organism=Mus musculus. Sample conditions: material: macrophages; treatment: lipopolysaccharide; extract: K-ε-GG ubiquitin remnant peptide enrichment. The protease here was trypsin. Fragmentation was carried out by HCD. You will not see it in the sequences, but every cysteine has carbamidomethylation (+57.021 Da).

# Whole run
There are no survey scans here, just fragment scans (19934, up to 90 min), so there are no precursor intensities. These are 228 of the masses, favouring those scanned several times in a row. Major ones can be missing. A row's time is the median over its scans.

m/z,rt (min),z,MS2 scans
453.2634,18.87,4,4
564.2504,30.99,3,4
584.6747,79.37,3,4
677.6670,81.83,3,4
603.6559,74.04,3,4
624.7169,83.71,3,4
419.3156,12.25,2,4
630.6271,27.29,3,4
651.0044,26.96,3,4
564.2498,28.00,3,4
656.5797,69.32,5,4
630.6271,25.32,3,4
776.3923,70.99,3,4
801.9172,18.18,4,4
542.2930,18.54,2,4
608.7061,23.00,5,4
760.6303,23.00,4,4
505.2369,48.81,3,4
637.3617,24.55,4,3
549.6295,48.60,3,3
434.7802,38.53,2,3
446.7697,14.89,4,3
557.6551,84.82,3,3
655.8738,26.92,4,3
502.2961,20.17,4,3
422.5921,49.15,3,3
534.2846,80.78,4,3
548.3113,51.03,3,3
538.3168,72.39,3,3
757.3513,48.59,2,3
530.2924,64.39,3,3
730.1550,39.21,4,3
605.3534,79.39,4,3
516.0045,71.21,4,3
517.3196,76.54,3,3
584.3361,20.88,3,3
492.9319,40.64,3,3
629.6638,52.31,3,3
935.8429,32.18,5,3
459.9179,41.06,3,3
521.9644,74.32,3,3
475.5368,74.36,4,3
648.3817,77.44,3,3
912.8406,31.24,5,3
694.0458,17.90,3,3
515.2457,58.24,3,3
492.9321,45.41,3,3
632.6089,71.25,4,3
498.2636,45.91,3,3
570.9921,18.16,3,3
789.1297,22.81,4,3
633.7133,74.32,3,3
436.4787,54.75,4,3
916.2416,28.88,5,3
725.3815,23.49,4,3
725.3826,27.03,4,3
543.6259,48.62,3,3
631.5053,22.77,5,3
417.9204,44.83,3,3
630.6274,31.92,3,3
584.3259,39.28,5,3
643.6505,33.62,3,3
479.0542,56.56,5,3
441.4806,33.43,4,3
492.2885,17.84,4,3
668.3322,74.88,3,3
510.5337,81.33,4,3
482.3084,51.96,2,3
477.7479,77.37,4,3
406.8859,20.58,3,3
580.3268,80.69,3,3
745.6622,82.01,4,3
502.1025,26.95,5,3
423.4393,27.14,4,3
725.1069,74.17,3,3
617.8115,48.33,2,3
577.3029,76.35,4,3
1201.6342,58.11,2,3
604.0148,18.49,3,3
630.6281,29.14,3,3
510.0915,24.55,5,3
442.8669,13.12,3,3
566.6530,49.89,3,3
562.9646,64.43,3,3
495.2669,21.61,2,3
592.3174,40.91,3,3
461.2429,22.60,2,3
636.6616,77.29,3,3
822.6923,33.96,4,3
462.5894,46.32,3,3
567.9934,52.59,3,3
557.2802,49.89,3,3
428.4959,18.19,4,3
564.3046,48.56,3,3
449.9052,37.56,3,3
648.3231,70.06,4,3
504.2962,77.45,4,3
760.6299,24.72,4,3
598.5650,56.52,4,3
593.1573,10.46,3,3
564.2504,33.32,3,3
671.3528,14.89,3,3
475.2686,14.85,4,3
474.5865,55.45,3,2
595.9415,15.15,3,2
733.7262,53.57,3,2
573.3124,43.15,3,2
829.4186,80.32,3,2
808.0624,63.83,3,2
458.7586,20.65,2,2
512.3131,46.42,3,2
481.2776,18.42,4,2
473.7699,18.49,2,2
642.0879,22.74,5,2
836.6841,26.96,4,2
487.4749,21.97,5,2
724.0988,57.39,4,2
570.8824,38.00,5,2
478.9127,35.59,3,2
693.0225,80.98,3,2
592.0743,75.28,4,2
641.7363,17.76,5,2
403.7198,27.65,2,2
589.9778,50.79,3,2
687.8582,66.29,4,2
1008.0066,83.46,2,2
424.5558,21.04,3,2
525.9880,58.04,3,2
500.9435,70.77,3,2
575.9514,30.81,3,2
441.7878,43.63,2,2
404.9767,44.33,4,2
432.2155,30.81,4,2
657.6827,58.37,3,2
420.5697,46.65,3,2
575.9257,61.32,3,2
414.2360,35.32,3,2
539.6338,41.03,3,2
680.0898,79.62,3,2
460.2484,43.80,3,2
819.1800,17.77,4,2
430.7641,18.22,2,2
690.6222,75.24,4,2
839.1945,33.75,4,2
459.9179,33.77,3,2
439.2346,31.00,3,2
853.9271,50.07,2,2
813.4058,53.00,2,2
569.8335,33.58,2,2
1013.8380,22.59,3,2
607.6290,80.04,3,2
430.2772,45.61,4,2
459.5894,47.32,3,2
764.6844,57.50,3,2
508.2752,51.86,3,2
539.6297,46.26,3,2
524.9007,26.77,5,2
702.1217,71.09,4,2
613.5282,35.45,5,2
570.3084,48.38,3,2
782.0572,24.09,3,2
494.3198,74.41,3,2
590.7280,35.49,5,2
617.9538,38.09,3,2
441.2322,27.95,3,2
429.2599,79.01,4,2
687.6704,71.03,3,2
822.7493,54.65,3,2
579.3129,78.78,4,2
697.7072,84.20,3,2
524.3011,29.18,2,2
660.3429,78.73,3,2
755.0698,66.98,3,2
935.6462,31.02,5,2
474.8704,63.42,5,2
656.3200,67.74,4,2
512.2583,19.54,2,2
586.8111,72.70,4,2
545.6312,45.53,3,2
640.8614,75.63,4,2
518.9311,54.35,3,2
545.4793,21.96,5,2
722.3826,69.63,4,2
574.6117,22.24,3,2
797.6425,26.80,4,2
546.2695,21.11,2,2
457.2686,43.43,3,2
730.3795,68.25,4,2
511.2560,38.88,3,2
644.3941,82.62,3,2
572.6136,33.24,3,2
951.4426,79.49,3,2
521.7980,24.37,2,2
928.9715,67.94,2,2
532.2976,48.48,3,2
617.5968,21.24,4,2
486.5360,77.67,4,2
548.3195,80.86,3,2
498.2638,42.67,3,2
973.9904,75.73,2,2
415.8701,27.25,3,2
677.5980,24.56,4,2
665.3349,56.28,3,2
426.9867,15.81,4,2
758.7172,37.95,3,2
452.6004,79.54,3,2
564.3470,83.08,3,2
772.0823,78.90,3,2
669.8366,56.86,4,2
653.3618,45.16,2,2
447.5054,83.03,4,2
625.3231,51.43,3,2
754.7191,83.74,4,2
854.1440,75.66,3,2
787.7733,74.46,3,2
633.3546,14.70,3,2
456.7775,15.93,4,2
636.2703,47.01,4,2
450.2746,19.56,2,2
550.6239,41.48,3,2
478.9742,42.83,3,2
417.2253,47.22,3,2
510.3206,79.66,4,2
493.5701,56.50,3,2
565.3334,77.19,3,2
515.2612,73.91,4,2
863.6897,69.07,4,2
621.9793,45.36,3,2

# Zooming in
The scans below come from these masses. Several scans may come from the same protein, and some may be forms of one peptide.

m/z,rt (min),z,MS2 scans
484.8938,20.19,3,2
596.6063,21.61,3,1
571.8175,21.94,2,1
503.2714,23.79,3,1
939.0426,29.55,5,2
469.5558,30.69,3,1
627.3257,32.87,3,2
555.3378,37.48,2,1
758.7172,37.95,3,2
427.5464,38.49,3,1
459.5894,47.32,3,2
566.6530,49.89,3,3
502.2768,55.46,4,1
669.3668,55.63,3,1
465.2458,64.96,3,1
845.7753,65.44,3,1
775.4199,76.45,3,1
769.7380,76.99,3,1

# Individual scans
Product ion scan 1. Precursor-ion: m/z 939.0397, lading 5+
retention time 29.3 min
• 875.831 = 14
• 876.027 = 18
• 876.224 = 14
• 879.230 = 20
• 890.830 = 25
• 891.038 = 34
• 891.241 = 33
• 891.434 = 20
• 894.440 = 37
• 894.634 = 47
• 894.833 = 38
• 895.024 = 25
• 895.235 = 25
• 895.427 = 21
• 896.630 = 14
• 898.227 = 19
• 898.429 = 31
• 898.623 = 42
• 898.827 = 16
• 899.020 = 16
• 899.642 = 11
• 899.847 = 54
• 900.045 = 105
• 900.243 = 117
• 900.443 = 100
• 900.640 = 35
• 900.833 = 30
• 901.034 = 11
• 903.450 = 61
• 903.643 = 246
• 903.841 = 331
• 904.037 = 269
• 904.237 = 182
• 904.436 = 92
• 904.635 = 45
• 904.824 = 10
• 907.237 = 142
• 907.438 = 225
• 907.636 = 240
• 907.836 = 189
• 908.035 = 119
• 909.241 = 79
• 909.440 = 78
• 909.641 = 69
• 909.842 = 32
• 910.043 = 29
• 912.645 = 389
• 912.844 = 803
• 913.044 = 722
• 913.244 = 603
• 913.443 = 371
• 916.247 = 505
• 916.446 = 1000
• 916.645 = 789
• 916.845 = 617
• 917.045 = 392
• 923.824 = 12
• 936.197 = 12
Call: no confident match

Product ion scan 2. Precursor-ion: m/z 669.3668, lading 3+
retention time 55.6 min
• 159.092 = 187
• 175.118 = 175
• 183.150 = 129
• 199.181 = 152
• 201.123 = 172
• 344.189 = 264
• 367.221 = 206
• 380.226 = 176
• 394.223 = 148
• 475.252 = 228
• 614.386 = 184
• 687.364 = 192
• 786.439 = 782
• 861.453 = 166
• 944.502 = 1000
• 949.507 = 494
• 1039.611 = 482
Call: HRVFFVYIGGESPLKEK, very likely
Protein: Protein disulfide-isomerase TMX3 (Tmx3, Q8BXZ1)
Marked peaks: 344.189 is b5++, 475.252 is b7++, 614.386 is y5, 687.364 is b5, 786.439 is b6, 944.502 is y9, 949.507 is b7

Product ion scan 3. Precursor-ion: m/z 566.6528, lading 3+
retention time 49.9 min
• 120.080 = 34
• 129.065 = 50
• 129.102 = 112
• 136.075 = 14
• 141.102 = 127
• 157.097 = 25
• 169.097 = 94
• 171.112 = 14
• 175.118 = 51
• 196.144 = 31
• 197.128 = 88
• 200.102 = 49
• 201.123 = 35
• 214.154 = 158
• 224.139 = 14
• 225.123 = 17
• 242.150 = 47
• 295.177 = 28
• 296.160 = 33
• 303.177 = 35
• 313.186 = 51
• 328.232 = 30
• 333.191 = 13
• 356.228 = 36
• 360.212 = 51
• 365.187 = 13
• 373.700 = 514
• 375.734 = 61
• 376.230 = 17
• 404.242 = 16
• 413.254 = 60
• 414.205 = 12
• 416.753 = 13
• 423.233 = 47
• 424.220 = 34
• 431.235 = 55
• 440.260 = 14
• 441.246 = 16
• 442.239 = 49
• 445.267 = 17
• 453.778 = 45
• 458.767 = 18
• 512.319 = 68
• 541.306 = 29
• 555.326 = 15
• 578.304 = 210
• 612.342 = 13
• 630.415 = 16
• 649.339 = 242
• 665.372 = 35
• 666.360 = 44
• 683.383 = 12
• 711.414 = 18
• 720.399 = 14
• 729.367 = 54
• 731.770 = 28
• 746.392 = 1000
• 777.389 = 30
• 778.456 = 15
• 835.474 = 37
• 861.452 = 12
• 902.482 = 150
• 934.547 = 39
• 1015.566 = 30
Call: QIAQK[GG]IGVPAFQQR, near certain
Protein: Ubiquitin-like protein ISG15 (Isg15, Q64339)
Marked peaks: 120.080 is imm. F, 129.102 is internal GV-CO, 141.102 is internal PA-CO, 157.097 is internal GV, 169.097 is internal PA, 171.112 is internal IG, 175.118 is y1, 197.128 is internal VP, 200.102 is internal AQ, 214.154 is a2, 224.139 is b2-H2O, 225.123 is b2-NH3, 242.150 is b2, 295.177 is b3-H2O, 296.160 is b3-NH3, 303.177 is y2, 313.186 is b3, 328.232 is internal K[GG]I-CO, 333.191 is b5-H2O++, 356.228 is internal K[GG]I, 365.187 is y6-NH3++, 373.700 is y6++, 414.205 is y3-NH3, 423.233 is y7++, 424.220 is b4-NH3, 431.235 is y3, 441.246 is b4, 442.239 is internal AQK[GG], 512.319 is internal K[GG]IGV, 541.306 is internal QK[GG]IG, 555.326 is internal IAQK[GG], 578.304 is y4, 649.339 is y5, 665.372 is b5-H2O, 666.360 is b5-NH3, 683.383 is b5, 729.367 is y6-NH3, 746.392 is y6, 778.456 is b6-H2O, 835.474 is b7-H2O, 902.482 is y8, 934.547 is b8-H2O, 1015.566 is y9

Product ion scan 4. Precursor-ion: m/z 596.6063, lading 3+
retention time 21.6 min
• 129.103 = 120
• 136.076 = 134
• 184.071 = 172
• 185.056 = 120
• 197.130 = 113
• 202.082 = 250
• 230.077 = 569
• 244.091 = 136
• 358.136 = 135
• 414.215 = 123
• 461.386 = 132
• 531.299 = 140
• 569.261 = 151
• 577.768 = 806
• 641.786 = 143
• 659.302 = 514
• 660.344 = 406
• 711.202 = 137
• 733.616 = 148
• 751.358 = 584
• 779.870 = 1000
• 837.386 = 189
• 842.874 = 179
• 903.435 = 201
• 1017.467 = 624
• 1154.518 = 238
Call: NDGALYHNNEEK[GG]NR, near certain
Protein: SPRY domain-containing protein 7 (Spryd7, Q3TFQ1)
Marked peaks: 136.076 is imm. Y, 202.082 is a2, 230.077 is b2, 244.091 is internal NE, 358.136 is b4, 414.215 is internal LYH, 531.299 is y3, 569.261 is y8-NH3++, 577.768 is y8++, 659.302 is y9++, 660.344 is y4, 751.358 is y11++, 779.870 is y12++, 837.386 is y13++, 903.435 is y6, 1017.467 is y7, 1154.518 is y8

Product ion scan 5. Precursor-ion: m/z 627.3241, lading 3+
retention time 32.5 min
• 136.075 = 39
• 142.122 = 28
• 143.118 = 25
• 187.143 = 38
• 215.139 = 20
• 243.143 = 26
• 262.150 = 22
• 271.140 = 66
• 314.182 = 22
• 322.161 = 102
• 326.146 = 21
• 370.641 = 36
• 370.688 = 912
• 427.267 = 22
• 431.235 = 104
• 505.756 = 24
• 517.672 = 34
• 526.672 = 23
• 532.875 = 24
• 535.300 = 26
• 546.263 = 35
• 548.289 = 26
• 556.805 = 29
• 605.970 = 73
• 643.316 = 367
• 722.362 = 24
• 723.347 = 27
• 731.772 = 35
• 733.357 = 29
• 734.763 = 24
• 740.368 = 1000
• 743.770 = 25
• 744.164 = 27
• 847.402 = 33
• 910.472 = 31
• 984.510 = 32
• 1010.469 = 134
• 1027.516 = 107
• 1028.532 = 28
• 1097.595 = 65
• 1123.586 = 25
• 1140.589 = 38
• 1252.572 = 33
Call: [Acetyl]-MENLLPPSGFSYLKK[GG], long shot
Protein: Calcium-transporting ATPase (Atp2c1, Q3UZR5), if the peptide is right
Marked peaks: 136.075 is imm. Y, 243.143 is y1-H2O, 643.316 is b5, 722.362 is b6-H2O, 723.347 is b6-NH3, 740.368 is b6, 1123.586 is y9-NH3, 1140.589 is y9

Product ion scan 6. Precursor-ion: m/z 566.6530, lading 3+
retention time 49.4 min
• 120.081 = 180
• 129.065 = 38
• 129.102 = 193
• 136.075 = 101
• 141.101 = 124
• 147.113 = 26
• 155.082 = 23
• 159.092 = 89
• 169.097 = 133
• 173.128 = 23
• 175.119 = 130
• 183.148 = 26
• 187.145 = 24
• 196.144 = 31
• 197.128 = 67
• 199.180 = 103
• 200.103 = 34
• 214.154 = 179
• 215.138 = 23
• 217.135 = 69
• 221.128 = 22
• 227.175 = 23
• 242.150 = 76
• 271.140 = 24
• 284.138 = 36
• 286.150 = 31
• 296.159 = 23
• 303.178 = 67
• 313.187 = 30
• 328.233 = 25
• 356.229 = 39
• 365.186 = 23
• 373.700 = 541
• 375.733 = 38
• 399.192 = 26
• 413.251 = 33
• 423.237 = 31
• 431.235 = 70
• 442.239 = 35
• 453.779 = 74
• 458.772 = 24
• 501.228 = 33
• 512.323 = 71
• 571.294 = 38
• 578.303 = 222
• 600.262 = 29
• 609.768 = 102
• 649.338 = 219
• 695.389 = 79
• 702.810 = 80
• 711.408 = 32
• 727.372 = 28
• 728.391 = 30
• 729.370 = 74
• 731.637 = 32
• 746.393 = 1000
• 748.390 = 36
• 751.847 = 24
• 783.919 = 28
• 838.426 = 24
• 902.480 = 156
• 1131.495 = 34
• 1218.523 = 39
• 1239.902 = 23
Same precursor as scan 3 and at about the same time. Shared peaks include that scan's y2, y3, y4, y5, y6, y6++, y7++ and y8.
Call: QIAQK[GG]IGVPAFQQR, near certain
Protein: Ubiquitin-like protein ISG15 (Isg15, Q64339)
Marked peaks: 120.081 is imm. F, 141.101 is internal PA-CO, 169.097 is internal PA, 175.119 is y1, 197.128 is internal VP, 200.103 is internal AQ, 214.154 is a2, 242.150 is b2, 286.150 is y2-NH3, 296.159 is b3-NH3, 303.178 is y2, 313.187 is b3, 328.233 is internal K[GG]I-CO, 356.229 is internal K[GG]I, 365.186 is y6-NH3++, 373.700 is y6++, 413.251 is internal K[GG]IG, 423.237 is y7++, 431.235 is y3, 442.239 is internal AQK[GG], 578.303 is y4, 649.338 is y5, 729.370 is y6-NH3, 746.393 is y6, 902.480 is y8

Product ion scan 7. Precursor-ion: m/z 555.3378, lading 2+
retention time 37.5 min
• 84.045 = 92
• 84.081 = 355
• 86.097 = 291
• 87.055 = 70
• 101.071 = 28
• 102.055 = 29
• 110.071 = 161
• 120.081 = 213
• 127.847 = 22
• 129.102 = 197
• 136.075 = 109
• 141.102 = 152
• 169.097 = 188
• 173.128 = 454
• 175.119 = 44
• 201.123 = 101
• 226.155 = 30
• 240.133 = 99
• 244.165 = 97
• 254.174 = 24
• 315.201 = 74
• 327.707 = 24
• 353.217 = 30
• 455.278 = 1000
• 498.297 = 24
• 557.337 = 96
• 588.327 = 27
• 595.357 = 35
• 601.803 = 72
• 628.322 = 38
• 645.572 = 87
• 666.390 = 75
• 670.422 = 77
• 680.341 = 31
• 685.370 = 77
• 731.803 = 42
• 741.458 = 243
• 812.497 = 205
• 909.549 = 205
Call: SLPAALK[GG]APK, near certain
Protein: Fibronectin type-III domain-containing protein 3A (Fndc3a, Q8BX90)
Marked peaks: 84.081 is imm. K-NH3, 86.097 is imm. L/I, 129.102 is y1-H2O, 141.102 is internal PA-CO, 169.097 is internal PA, 173.128 is a2, 201.123 is b2, 226.155 is y2-H2O, 240.133 is internal PAA, 244.165 is y2, 315.201 is y3, 353.217 is internal LPAA, 455.278 is y8++, 557.337 is y4, 595.357 is internal PAALK[GG], 666.390 is internal PAALK[GG]A, 670.422 is y5, 741.458 is y6, 812.497 is y7, 909.549 is y8

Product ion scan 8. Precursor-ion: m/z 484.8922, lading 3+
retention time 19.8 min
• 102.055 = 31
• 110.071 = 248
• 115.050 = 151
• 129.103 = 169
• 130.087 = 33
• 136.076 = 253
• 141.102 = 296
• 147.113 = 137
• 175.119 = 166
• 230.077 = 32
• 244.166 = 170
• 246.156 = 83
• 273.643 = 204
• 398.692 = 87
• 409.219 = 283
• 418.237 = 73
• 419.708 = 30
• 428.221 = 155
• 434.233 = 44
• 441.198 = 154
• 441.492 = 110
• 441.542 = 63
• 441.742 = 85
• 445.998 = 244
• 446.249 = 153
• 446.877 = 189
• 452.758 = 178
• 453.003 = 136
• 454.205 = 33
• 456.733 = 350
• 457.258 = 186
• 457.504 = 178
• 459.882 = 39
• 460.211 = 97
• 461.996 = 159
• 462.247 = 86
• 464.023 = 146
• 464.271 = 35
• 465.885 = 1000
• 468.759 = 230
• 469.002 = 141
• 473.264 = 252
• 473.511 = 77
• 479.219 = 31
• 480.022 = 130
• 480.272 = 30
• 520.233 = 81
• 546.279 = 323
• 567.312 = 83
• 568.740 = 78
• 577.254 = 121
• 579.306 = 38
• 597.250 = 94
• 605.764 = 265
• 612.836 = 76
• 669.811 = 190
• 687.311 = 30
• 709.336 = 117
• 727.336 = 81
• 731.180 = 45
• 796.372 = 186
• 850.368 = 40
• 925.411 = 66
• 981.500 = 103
Call: K[GG]GNNESYHYAR, near certain
Protein: 1,4-alpha-glucan-branching enzyme (Gbe1, Q9D6Y9)
Marked peaks: 102.055 is imm. E, 110.071 is imm. H, 136.076 is imm. Y, 175.119 is y1, 246.156 is y2, 273.643 is y4++, 398.692 is y6++, 409.219 is y3, 479.219 is p-NH3+++, 520.233 is y8++, 546.279 is y4, 568.740 is y9-NH3++, 577.254 is y9++, 597.250 is y10-NH3++, 605.764 is y10++, 709.336 is y5, 796.372 is y6, 925.411 is y7

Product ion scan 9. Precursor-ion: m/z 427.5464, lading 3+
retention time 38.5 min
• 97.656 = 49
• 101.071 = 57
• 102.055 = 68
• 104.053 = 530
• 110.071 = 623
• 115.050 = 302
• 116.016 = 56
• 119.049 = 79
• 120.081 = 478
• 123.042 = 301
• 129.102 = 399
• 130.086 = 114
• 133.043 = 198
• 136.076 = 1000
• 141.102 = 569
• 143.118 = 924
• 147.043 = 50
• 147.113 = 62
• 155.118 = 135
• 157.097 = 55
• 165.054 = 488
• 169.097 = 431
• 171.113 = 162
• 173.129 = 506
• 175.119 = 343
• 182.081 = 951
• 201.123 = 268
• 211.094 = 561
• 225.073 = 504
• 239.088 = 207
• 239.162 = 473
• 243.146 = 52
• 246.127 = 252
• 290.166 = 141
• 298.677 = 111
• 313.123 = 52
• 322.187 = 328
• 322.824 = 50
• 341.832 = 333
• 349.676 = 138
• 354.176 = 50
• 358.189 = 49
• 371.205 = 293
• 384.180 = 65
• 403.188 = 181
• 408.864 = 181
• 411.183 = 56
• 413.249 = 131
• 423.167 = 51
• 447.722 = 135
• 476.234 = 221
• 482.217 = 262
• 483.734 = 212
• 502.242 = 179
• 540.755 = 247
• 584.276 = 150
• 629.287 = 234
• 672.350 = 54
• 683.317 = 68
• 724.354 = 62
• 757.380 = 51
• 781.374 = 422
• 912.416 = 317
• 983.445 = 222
Call: LSPAMGCK[GG]FR, near certain
Protein: Fibronectin type-III domain-containing protein 3A (Fndc3a, Q8BX90)
Marked peaks: 104.053 is imm. M, 120.081 is imm. F, 133.043 is imm. C(cam), 173.129 is a2, 175.119 is y1, 201.123 is b2, 322.187 is y2, 540.755 is y8++, 584.276 is y9++, 724.354 is y4, 781.374 is y5, 912.416 is y6, 983.445 is y7

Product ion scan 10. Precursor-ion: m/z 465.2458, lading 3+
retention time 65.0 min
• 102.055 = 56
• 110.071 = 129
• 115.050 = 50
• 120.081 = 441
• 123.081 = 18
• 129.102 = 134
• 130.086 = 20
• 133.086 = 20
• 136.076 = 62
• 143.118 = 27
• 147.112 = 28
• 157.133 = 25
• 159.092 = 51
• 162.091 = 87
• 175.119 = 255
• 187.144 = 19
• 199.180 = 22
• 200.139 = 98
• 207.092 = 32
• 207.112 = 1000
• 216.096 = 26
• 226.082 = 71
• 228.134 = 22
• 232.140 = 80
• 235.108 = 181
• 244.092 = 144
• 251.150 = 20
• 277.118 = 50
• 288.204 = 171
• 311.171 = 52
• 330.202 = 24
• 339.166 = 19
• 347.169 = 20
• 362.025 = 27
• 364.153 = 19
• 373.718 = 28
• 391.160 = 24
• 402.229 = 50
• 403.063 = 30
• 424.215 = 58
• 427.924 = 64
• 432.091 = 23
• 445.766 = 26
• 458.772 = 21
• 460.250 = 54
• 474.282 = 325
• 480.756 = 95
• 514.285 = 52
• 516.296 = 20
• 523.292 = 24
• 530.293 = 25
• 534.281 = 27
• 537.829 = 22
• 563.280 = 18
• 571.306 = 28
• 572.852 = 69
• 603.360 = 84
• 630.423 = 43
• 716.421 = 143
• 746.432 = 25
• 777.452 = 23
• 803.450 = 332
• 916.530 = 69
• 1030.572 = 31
Call: SFENISK[GG]WLR, near certain
Protein: Ras-related protein Rab-10 (Rab10, P61027)
Marked peaks: 102.055 is imm. E, 120.081 is imm. F, 159.092 is imm. W, 175.119 is y1, 200.139 is internal NI-CO, 207.112 is a2, 216.096 is internal EN-CO, 226.082 is internal EN-H2O, 228.134 is internal NI, 235.108 is b2, 244.092 is internal EN, 277.118 is internal FE, 288.204 is y2, 364.153 is b3, 391.160 is internal FEN, 402.229 is y5++, 458.772 is y6++, 474.282 is y3, 571.306 is y8-H2O++, 716.421 is y4, 803.450 is y5, 916.530 is y6, 1030.572 is y7

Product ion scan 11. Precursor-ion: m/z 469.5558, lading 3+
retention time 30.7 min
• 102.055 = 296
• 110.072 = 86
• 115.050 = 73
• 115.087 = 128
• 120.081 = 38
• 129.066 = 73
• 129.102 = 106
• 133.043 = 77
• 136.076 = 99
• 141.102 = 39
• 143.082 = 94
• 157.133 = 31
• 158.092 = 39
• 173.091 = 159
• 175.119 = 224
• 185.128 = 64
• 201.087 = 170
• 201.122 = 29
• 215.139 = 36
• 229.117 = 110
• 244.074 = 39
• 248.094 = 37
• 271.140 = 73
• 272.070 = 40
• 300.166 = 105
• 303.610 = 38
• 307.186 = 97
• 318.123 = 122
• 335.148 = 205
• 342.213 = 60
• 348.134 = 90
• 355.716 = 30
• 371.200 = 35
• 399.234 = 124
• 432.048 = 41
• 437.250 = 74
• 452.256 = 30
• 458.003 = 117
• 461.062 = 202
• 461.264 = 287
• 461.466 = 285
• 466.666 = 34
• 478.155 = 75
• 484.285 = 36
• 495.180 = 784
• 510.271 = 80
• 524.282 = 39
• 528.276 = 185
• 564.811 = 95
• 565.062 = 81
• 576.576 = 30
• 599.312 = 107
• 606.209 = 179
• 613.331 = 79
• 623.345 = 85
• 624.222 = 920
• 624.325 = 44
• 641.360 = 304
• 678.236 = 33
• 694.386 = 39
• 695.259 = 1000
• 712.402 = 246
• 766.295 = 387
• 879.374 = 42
Call: GK[GG]VELAAECCR, near certain
Protein: Rho guanine nucleotide exchange factor 1 (Arhgef1, Q61210)
Marked peaks: 102.055 is imm. E, 115.087 is internal AA-CO, 133.043 is imm. C(cam), 143.082 is internal AA, 157.133 is internal LA-CO, 158.092 is y1-NH3, 173.091 is internal AE-CO, 175.119 is y1, 185.128 is internal LA, 201.087 is internal AE, 201.122 is internal VE-CO, 229.117 is internal VE, 248.094 is y3++, 300.166 is b2, 303.610 is y4-H2O++, 318.123 is y2-NH3, 335.148 is y2, 342.213 is internal K[GG]V, 348.134 is y5++, 399.234 is b3, 478.155 is y3-NH3, 495.180 is y3, 510.271 is b4-H2O, 528.276 is b4, 606.209 is y4-H2O, 623.345 is b5-H2O, 624.222 is y4, 641.360 is b5, 678.236 is y5-NH3, 694.386 is b6-H2O, 695.259 is y5, 712.402 is b6, 766.295 is y6, 879.374 is y7

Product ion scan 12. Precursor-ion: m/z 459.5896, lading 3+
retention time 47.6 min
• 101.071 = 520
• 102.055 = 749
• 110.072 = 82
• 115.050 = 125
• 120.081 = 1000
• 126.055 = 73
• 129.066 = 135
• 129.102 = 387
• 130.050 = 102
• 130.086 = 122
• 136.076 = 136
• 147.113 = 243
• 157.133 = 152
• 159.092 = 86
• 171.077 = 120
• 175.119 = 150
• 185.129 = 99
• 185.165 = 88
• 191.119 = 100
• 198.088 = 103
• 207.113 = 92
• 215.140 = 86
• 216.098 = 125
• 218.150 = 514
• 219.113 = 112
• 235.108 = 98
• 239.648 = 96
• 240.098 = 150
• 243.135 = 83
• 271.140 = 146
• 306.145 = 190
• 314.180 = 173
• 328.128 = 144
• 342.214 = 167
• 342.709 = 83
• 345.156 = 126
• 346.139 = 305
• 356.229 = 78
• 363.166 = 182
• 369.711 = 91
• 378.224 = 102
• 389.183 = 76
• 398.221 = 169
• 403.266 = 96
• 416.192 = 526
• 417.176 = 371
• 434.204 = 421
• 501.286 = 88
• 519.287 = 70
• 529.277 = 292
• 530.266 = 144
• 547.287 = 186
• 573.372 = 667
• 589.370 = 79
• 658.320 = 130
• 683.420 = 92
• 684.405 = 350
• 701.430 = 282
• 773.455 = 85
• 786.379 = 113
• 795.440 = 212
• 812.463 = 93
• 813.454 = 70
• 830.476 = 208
Call: QSFALEQLK[GG]AK, near certain
Protein: Rho guanine nucleotide exchange factor 1 (Arhgef1, Q61210)
Marked peaks: 101.071 is a1, 102.055 is imm. E, 120.081 is imm. F, 129.102 is y1-H2O, 130.086 is y1-NH3, 147.113 is y1, 157.133 is internal AL-CO, 185.129 is internal AL, 191.119 is internal FA-CO, 198.088 is b2-H2O, 207.113 is internal SF-CO, 215.140 is internal LE-CO, 216.098 is b2, 218.150 is y2, 219.113 is internal FA, 235.108 is internal SF, 243.135 is internal LE, 306.145 is internal SFA, 314.180 is internal K[GG]A, 342.709 is y5-NH3++, 345.156 is b3-H2O, 346.139 is b3-NH3, 356.229 is internal LK[GG], 363.166 is b3, 416.192 is b4-H2O, 417.176 is b4-NH3, 434.204 is b4, 529.277 is b5-H2O, 530.266 is b5-NH3, 547.287 is b5, 573.372 is y4, 658.320 is b6-H2O, 684.405 is y5-NH3, 701.430 is y5, 786.379 is b7-H2O, 812.463 is y6-H2O, 813.454 is y6-NH3, 830.476 is y6

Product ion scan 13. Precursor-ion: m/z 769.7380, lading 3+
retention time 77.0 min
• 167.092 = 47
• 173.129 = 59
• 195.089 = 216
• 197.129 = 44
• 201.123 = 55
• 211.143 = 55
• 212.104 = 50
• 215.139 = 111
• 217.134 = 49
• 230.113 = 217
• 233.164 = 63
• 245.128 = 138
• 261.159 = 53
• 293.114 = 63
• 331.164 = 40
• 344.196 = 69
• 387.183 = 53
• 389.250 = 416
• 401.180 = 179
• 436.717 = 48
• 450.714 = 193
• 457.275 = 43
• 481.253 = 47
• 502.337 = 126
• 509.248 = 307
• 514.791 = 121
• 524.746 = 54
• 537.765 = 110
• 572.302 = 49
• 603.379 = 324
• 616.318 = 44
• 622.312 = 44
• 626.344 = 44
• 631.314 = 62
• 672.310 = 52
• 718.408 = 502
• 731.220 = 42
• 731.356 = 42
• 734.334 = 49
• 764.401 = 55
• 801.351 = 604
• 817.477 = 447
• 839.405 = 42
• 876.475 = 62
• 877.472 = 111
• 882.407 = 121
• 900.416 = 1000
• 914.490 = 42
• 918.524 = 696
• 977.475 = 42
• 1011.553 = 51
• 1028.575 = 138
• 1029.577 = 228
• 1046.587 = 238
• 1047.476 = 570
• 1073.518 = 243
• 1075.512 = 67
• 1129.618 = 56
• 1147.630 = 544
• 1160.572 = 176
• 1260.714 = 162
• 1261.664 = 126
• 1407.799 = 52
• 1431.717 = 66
Call: GHSNIYEVFLTQTVDTLK[GG]K, very likely; GHSNIYEVFLTQTVDTLKK[GG], long shot
Positional isomers that this scan does not fully resolve.
Protein: Ubiquitin-like protein ISG15 (Isg15, Q64339)
Marked peaks (best match): 167.092 is a2, 173.129 is internal TV-CO, 195.089 is b2, 197.129 is internal LT-H2O, 201.123 is internal TV, 212.104 is internal TQ-H2O, 215.139 is internal LT, 230.113 is internal TQ, 233.164 is internal FL-CO, 261.159 is internal FL, 293.114 is internal YE, 331.164 is internal TQT, 389.250 is y2, 401.180 is b7++, 450.714 is b8++, 457.275 is internal TLK[GG], 481.253 is a5, 502.337 is y3, 509.248 is b5, 514.791 is y8-H2O++, 572.302 is internal DTLK[GG], 603.379 is y4, 622.312 is b11-H2O++, 631.314 is b11++, 672.310 is b6, 718.408 is y5, 801.351 is b7, 817.477 is y6, 882.407 is b8-H2O, 900.416 is b8, 918.524 is y7, 1028.575 is y8-H2O, 1046.587 is y8, 1129.618 is y9-H2O, 1147.630 is y9, 1160.572 is b10, 1260.714 is y10

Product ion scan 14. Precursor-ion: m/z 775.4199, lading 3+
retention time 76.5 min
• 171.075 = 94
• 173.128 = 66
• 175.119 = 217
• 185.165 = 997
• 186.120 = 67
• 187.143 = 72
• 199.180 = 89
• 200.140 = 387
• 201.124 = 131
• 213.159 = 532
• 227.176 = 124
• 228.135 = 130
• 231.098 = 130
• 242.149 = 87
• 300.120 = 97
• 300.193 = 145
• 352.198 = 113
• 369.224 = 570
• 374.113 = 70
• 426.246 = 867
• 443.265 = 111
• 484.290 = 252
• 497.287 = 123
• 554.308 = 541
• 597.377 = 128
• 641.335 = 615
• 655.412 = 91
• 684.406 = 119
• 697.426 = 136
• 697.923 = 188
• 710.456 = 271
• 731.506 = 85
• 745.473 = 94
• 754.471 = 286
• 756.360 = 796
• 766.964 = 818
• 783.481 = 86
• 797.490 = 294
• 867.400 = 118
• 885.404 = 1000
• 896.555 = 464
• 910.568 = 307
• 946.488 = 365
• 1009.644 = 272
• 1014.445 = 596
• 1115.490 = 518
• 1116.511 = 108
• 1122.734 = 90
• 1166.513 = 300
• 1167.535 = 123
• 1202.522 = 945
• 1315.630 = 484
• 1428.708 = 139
Call: VLSLK[GG]QILLSTEEDSGAGPPR, near certain
Protein: Rho guanine nucleotide exchange factor 1 (Arhgef1, Q61210)
Marked peaks: 173.128 is internal LS-CO, 175.119 is y1, 185.165 is a2, 199.180 is internal IL-CO, 201.124 is internal LS, 213.159 is b2, 227.176 is internal IL, 231.098 is internal TE, 242.149 is internal QI, 300.193 is b3, 352.198 is y3-NH3, 369.224 is y3, 426.246 is y4, 484.290 is internal LK[GG]Q, 497.287 is y5, 554.308 is y6, 641.335 is y7, 655.412 is b5, 756.360 is y8, 783.481 is b6, 867.400 is y9-H2O, 885.404 is y9, 896.555 is b7, 1009.644 is b8, 1014.445 is y10, 1115.490 is y11, 1122.734 is b9, 1202.522 is y12, 1315.630 is y13, 1428.708 is y14

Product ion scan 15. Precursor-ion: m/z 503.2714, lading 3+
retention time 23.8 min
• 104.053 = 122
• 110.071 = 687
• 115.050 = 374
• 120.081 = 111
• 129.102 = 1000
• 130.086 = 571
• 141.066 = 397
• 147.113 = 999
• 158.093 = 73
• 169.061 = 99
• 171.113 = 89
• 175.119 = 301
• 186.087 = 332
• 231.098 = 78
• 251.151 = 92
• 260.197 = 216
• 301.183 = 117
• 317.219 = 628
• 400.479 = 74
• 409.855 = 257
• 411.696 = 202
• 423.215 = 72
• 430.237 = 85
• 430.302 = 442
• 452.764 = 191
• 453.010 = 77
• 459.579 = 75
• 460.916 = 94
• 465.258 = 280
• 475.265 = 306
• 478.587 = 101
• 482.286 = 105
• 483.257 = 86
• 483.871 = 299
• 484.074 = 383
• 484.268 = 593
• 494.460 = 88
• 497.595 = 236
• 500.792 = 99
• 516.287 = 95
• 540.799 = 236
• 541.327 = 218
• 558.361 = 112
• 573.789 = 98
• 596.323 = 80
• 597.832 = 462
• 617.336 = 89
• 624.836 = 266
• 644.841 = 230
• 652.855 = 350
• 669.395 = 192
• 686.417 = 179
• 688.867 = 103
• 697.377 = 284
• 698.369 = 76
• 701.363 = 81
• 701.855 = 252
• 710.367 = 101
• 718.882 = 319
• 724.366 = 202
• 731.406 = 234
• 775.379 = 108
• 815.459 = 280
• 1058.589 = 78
Call: ANQHK[GG]EQQLGLK, near certain
Protein: COP9 signalosome complex subunit 7a (Cops7a, Q9CZ04)
Marked peaks: 110.071 is imm. H, 129.102 is y1-H2O, 130.086 is y1-NH3, 147.113 is y1, 158.093 is a2, 169.061 is b2-NH3, 171.113 is internal LG, 186.087 is b2, 260.197 is y2, 317.219 is y3, 411.696 is b6++, 430.302 is y4, 497.595 is p-NH3+++, 558.361 is y5, 597.832 is y9++, 652.855 is y10-H2O++, 669.395 is y6-NH3, 686.417 is y6, 710.367 is y11-NH3++, 718.882 is y11++, 815.459 is y7

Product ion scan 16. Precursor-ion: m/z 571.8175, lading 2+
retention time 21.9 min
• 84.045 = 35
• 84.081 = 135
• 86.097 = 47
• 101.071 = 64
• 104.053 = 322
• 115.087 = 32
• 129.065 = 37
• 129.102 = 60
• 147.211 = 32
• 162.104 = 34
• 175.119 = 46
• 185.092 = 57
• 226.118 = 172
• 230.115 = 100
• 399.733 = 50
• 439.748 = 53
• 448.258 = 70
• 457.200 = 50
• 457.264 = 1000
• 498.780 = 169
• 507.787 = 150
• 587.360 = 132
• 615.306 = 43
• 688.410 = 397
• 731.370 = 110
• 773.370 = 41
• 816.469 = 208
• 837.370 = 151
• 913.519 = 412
Call: GATPQTGLK[GG]R, near certain
Protein: Probable U3 small nucleolar RNA-associated protein 11 (Utp11, Q9CZJ1)
Marked peaks: 84.045 is imm. Q-NH3, 86.097 is imm. L/I, 101.071 is a2, 129.065 is b2, 175.119 is y1, 226.118 is internal PQ, 230.115 is b3, 399.733 is y6-H2O++, 448.258 is y7-H2O++, 457.264 is y7++, 498.780 is y8-H2O++, 507.787 is y8++, 587.360 is y4, 688.410 is y5, 816.469 is y6, 913.519 is y7

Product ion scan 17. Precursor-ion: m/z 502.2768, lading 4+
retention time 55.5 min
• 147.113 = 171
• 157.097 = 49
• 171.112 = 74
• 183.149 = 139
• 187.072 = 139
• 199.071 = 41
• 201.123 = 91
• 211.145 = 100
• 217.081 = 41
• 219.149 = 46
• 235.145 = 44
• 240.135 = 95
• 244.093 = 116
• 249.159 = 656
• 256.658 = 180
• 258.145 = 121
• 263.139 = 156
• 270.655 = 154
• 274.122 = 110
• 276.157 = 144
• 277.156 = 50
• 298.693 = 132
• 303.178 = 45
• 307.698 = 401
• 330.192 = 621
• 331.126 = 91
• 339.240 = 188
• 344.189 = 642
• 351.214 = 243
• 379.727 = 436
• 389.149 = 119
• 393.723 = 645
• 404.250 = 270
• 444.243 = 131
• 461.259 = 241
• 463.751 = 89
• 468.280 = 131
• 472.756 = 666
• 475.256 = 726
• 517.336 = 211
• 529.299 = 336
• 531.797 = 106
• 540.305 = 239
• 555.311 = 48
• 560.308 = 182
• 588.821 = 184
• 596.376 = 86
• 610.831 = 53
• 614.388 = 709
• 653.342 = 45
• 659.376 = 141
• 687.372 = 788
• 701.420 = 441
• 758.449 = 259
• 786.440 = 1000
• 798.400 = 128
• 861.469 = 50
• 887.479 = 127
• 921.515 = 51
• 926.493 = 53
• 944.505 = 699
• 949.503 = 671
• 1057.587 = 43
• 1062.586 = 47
Same neutral mass as scan 2, in a different charge state and at about the same time. Shared peaks include that scan's b5, b5++, b6, b7, b7++, y5 and y9.
Call: HRVFFVYIGGESPLKEK, near certain
Protein: Protein disulfide-isomerase TMX3 (Tmx3, Q8BXZ1)
Marked peaks: 147.113 is y1, 171.112 is internal IG, 183.149 is internal PL-CO, 187.072 is internal GE, 199.071 is internal ES-H2O, 211.145 is internal PL, 217.081 is internal ES, 235.145 is internal VY-CO, 244.093 is internal GGE, 249.159 is internal YI-CO, 258.145 is y2-H2O, 263.139 is internal VY, 270.655 is b4++, 276.157 is y2, 277.156 is internal YI, 298.693 is y5-H2O++, 307.698 is y5++, 331.126 is internal GGES, 339.240 is internal PLK, 344.189 is b5++, 351.214 is y6++, 393.723 is b6++, 404.250 is y3, 444.243 is y8++, 463.751 is y9-H2O++, 468.280 is internal PLKE, 472.756 is y9++, 475.256 is b7++, 517.336 is y4, 529.299 is y10++, 531.797 is b8++, 540.305 is b4, 560.308 is b9++, 588.821 is b10++, 596.376 is y5-H2O, 610.831 is y11++, 614.388 is y5, 653.342 is b11++, 659.376 is a5, 687.372 is b5, 701.420 is y6, 758.449 is a6, 786.440 is b6, 887.479 is y8, 921.515 is a7, 926.493 is y9-H2O, 944.505 is y9, 949.503 is b7, 1057.587 is y10, 1062.586 is b8

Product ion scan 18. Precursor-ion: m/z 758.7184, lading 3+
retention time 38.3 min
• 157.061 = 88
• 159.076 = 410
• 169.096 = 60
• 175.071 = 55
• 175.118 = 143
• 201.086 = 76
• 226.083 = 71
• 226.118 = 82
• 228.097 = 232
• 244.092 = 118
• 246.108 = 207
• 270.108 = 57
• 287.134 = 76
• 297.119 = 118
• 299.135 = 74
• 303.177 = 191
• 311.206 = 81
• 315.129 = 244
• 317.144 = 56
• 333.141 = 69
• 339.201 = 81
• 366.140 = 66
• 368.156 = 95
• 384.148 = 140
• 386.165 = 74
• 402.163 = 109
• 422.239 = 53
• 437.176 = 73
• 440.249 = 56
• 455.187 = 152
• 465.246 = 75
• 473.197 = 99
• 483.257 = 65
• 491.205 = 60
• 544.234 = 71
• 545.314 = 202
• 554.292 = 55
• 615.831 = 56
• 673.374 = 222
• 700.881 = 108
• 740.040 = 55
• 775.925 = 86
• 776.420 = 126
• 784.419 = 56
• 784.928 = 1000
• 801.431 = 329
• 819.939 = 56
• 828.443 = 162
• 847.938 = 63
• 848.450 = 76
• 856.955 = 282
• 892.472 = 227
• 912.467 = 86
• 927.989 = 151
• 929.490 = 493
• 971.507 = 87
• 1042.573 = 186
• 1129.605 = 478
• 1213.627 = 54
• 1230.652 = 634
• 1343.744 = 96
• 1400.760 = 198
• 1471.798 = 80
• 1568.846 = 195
Call: SASSSAAGSPAGLTSLQQQK[GG]QR, near certain
Protein: Vacuolar protein sorting-associated protein 37A (Vps37a, Q8CHS8)
Marked peaks: 157.061 is internal SS-H2O, 159.076 is b2, 169.096 is internal PA, 175.071 is internal SS, 175.118 is y1, 226.118 is internal PAG, 228.097 is b3-H2O, 246.108 is b3, 287.134 is internal SAAG, 303.177 is y2, 315.129 is b4-H2O, 317.144 is internal SSAA, 333.141 is b4, 339.201 is internal PAGL, 402.163 is b5-H2O, 440.249 is internal PAGLT, 465.246 is y6++, 473.197 is b6-H2O, 491.205 is b6, 544.234 is b7-H2O, 545.314 is y3, 615.831 is y9++, 673.374 is y4, 700.881 is y11++, 775.925 is y13-H2O++, 776.420 is y13-NH3++, 784.928 is y13++, 801.431 is y5, 828.443 is y14++, 856.955 is y15++, 892.472 is y16++, 912.467 is y6-NH3, 927.989 is y17++, 929.490 is y6, 971.507 is y18++, 1042.573 is y7, 1129.605 is y8, 1213.627 is y9-NH3, 1230.652 is y9, 1343.744 is y10, 1400.760 is y11, 1471.798 is y12, 1568.846 is y13

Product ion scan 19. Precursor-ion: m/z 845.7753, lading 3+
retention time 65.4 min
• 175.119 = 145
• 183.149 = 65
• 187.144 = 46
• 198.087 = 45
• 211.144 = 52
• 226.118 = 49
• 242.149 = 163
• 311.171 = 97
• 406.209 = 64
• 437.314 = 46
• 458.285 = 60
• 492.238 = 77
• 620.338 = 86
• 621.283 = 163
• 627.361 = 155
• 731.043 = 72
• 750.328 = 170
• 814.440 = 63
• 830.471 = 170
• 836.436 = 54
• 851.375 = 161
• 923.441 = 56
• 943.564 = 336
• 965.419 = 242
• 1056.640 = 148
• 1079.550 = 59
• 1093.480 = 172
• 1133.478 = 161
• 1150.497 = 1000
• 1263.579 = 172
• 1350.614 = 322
Call: LTK[GG]YPLLLQSIGQNTEESTER at M+1, near certain
Protein: Rho guanine nucleotide exchange factor 1 (Arhgef1, Q61210)
Marked peaks: 175.119 is y1, 183.149 is internal PL-CO, 187.144 is a2, 211.144 is internal PL, 242.149 is internal LQ, 406.209 is internal K[GG]Y, 437.314 is internal PLLL, 492.238 is y4, 620.338 is b4, 621.283 is y5, 627.361 is b10-H2O++, 750.328 is y6, 830.471 is b6, 851.375 is y7, 943.564 is b7, 965.419 is y8, 1056.640 is b8, 1093.480 is y9, 1133.478 is y10-NH3, 1150.497 is y10, 1263.579 is y11, 1350.614 is y12

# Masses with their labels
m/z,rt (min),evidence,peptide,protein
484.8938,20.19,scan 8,K[GG]GNNESYHYAR,Gbe1
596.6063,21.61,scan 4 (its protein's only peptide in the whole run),NDGALYHNNEEK[GG]NR,Spryd7 (rests on one peptide)
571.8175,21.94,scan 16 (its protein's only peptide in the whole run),GATPQTGLK[GG]R,Utp11 (rests on one peptide)
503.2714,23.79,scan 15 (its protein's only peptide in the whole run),ANQHK[GG]EQQLGLK,Cops7a (rests on one peptide)
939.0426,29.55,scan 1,unknown,-
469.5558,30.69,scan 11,GK[GG]VELAAECCR,Arhgef1
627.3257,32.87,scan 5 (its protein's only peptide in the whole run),[Acetyl]-MENLLPPSGFSYLKK[GG] (only a guess),"Atp2c1, if the peptide is right (rests on one peptide)"
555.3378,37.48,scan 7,SLPAALK[GG]APK,Fndc3a
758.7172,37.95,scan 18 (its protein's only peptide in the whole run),SASSSAAGSPAGLTSLQQQK[GG]QR,Vps37a (rests on one peptide)
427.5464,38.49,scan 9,LSPAMGCK[GG]FR,Fndc3a
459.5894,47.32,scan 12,QSFALEQLK[GG]AK,Arhgef1
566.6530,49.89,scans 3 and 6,QIAQK[GG]IGVPAFQQR,Isg15
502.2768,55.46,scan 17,HRVFFVYIGGESPLKEK,Tmx3
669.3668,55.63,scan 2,HRVFFVYIGGESPLKEK,Tmx3
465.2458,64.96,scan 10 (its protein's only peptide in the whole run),SFENISK[GG]WLR,Rab10 (rests on one peptide)
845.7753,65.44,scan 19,LTK[GG]YPLLLQSIGQNTEESTER at M+1,Arhgef1
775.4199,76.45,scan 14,VLSLK[GG]QILLSTEEDSGAGPPR,Arhgef1
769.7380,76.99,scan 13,GHSNIYEVFLTQTVDTLK[GG]K (site uncertain),Isg15

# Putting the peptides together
- Scans 3, 6 and 13: 2 peptides of Ubiquitin-like protein ISG15 (Isg15, Q64339). These scans cover residues 31-44 and 89-107 of its 161 residues.
- Scans 7 and 9: 2 peptides of Fibronectin type-III domain-containing protein 3A (Fndc3a, Q8BX90). These scans cover residues 433-442 and 1045-1054 of its 1198 residues.
- Scans 11, 12, 14 and 19: 4 peptides of Rho guanine nucleotide exchange factor 1 (Arhgef1, Q61210). These scans cover residues 518-528, 564-595 and 830-850 of its 920 residues.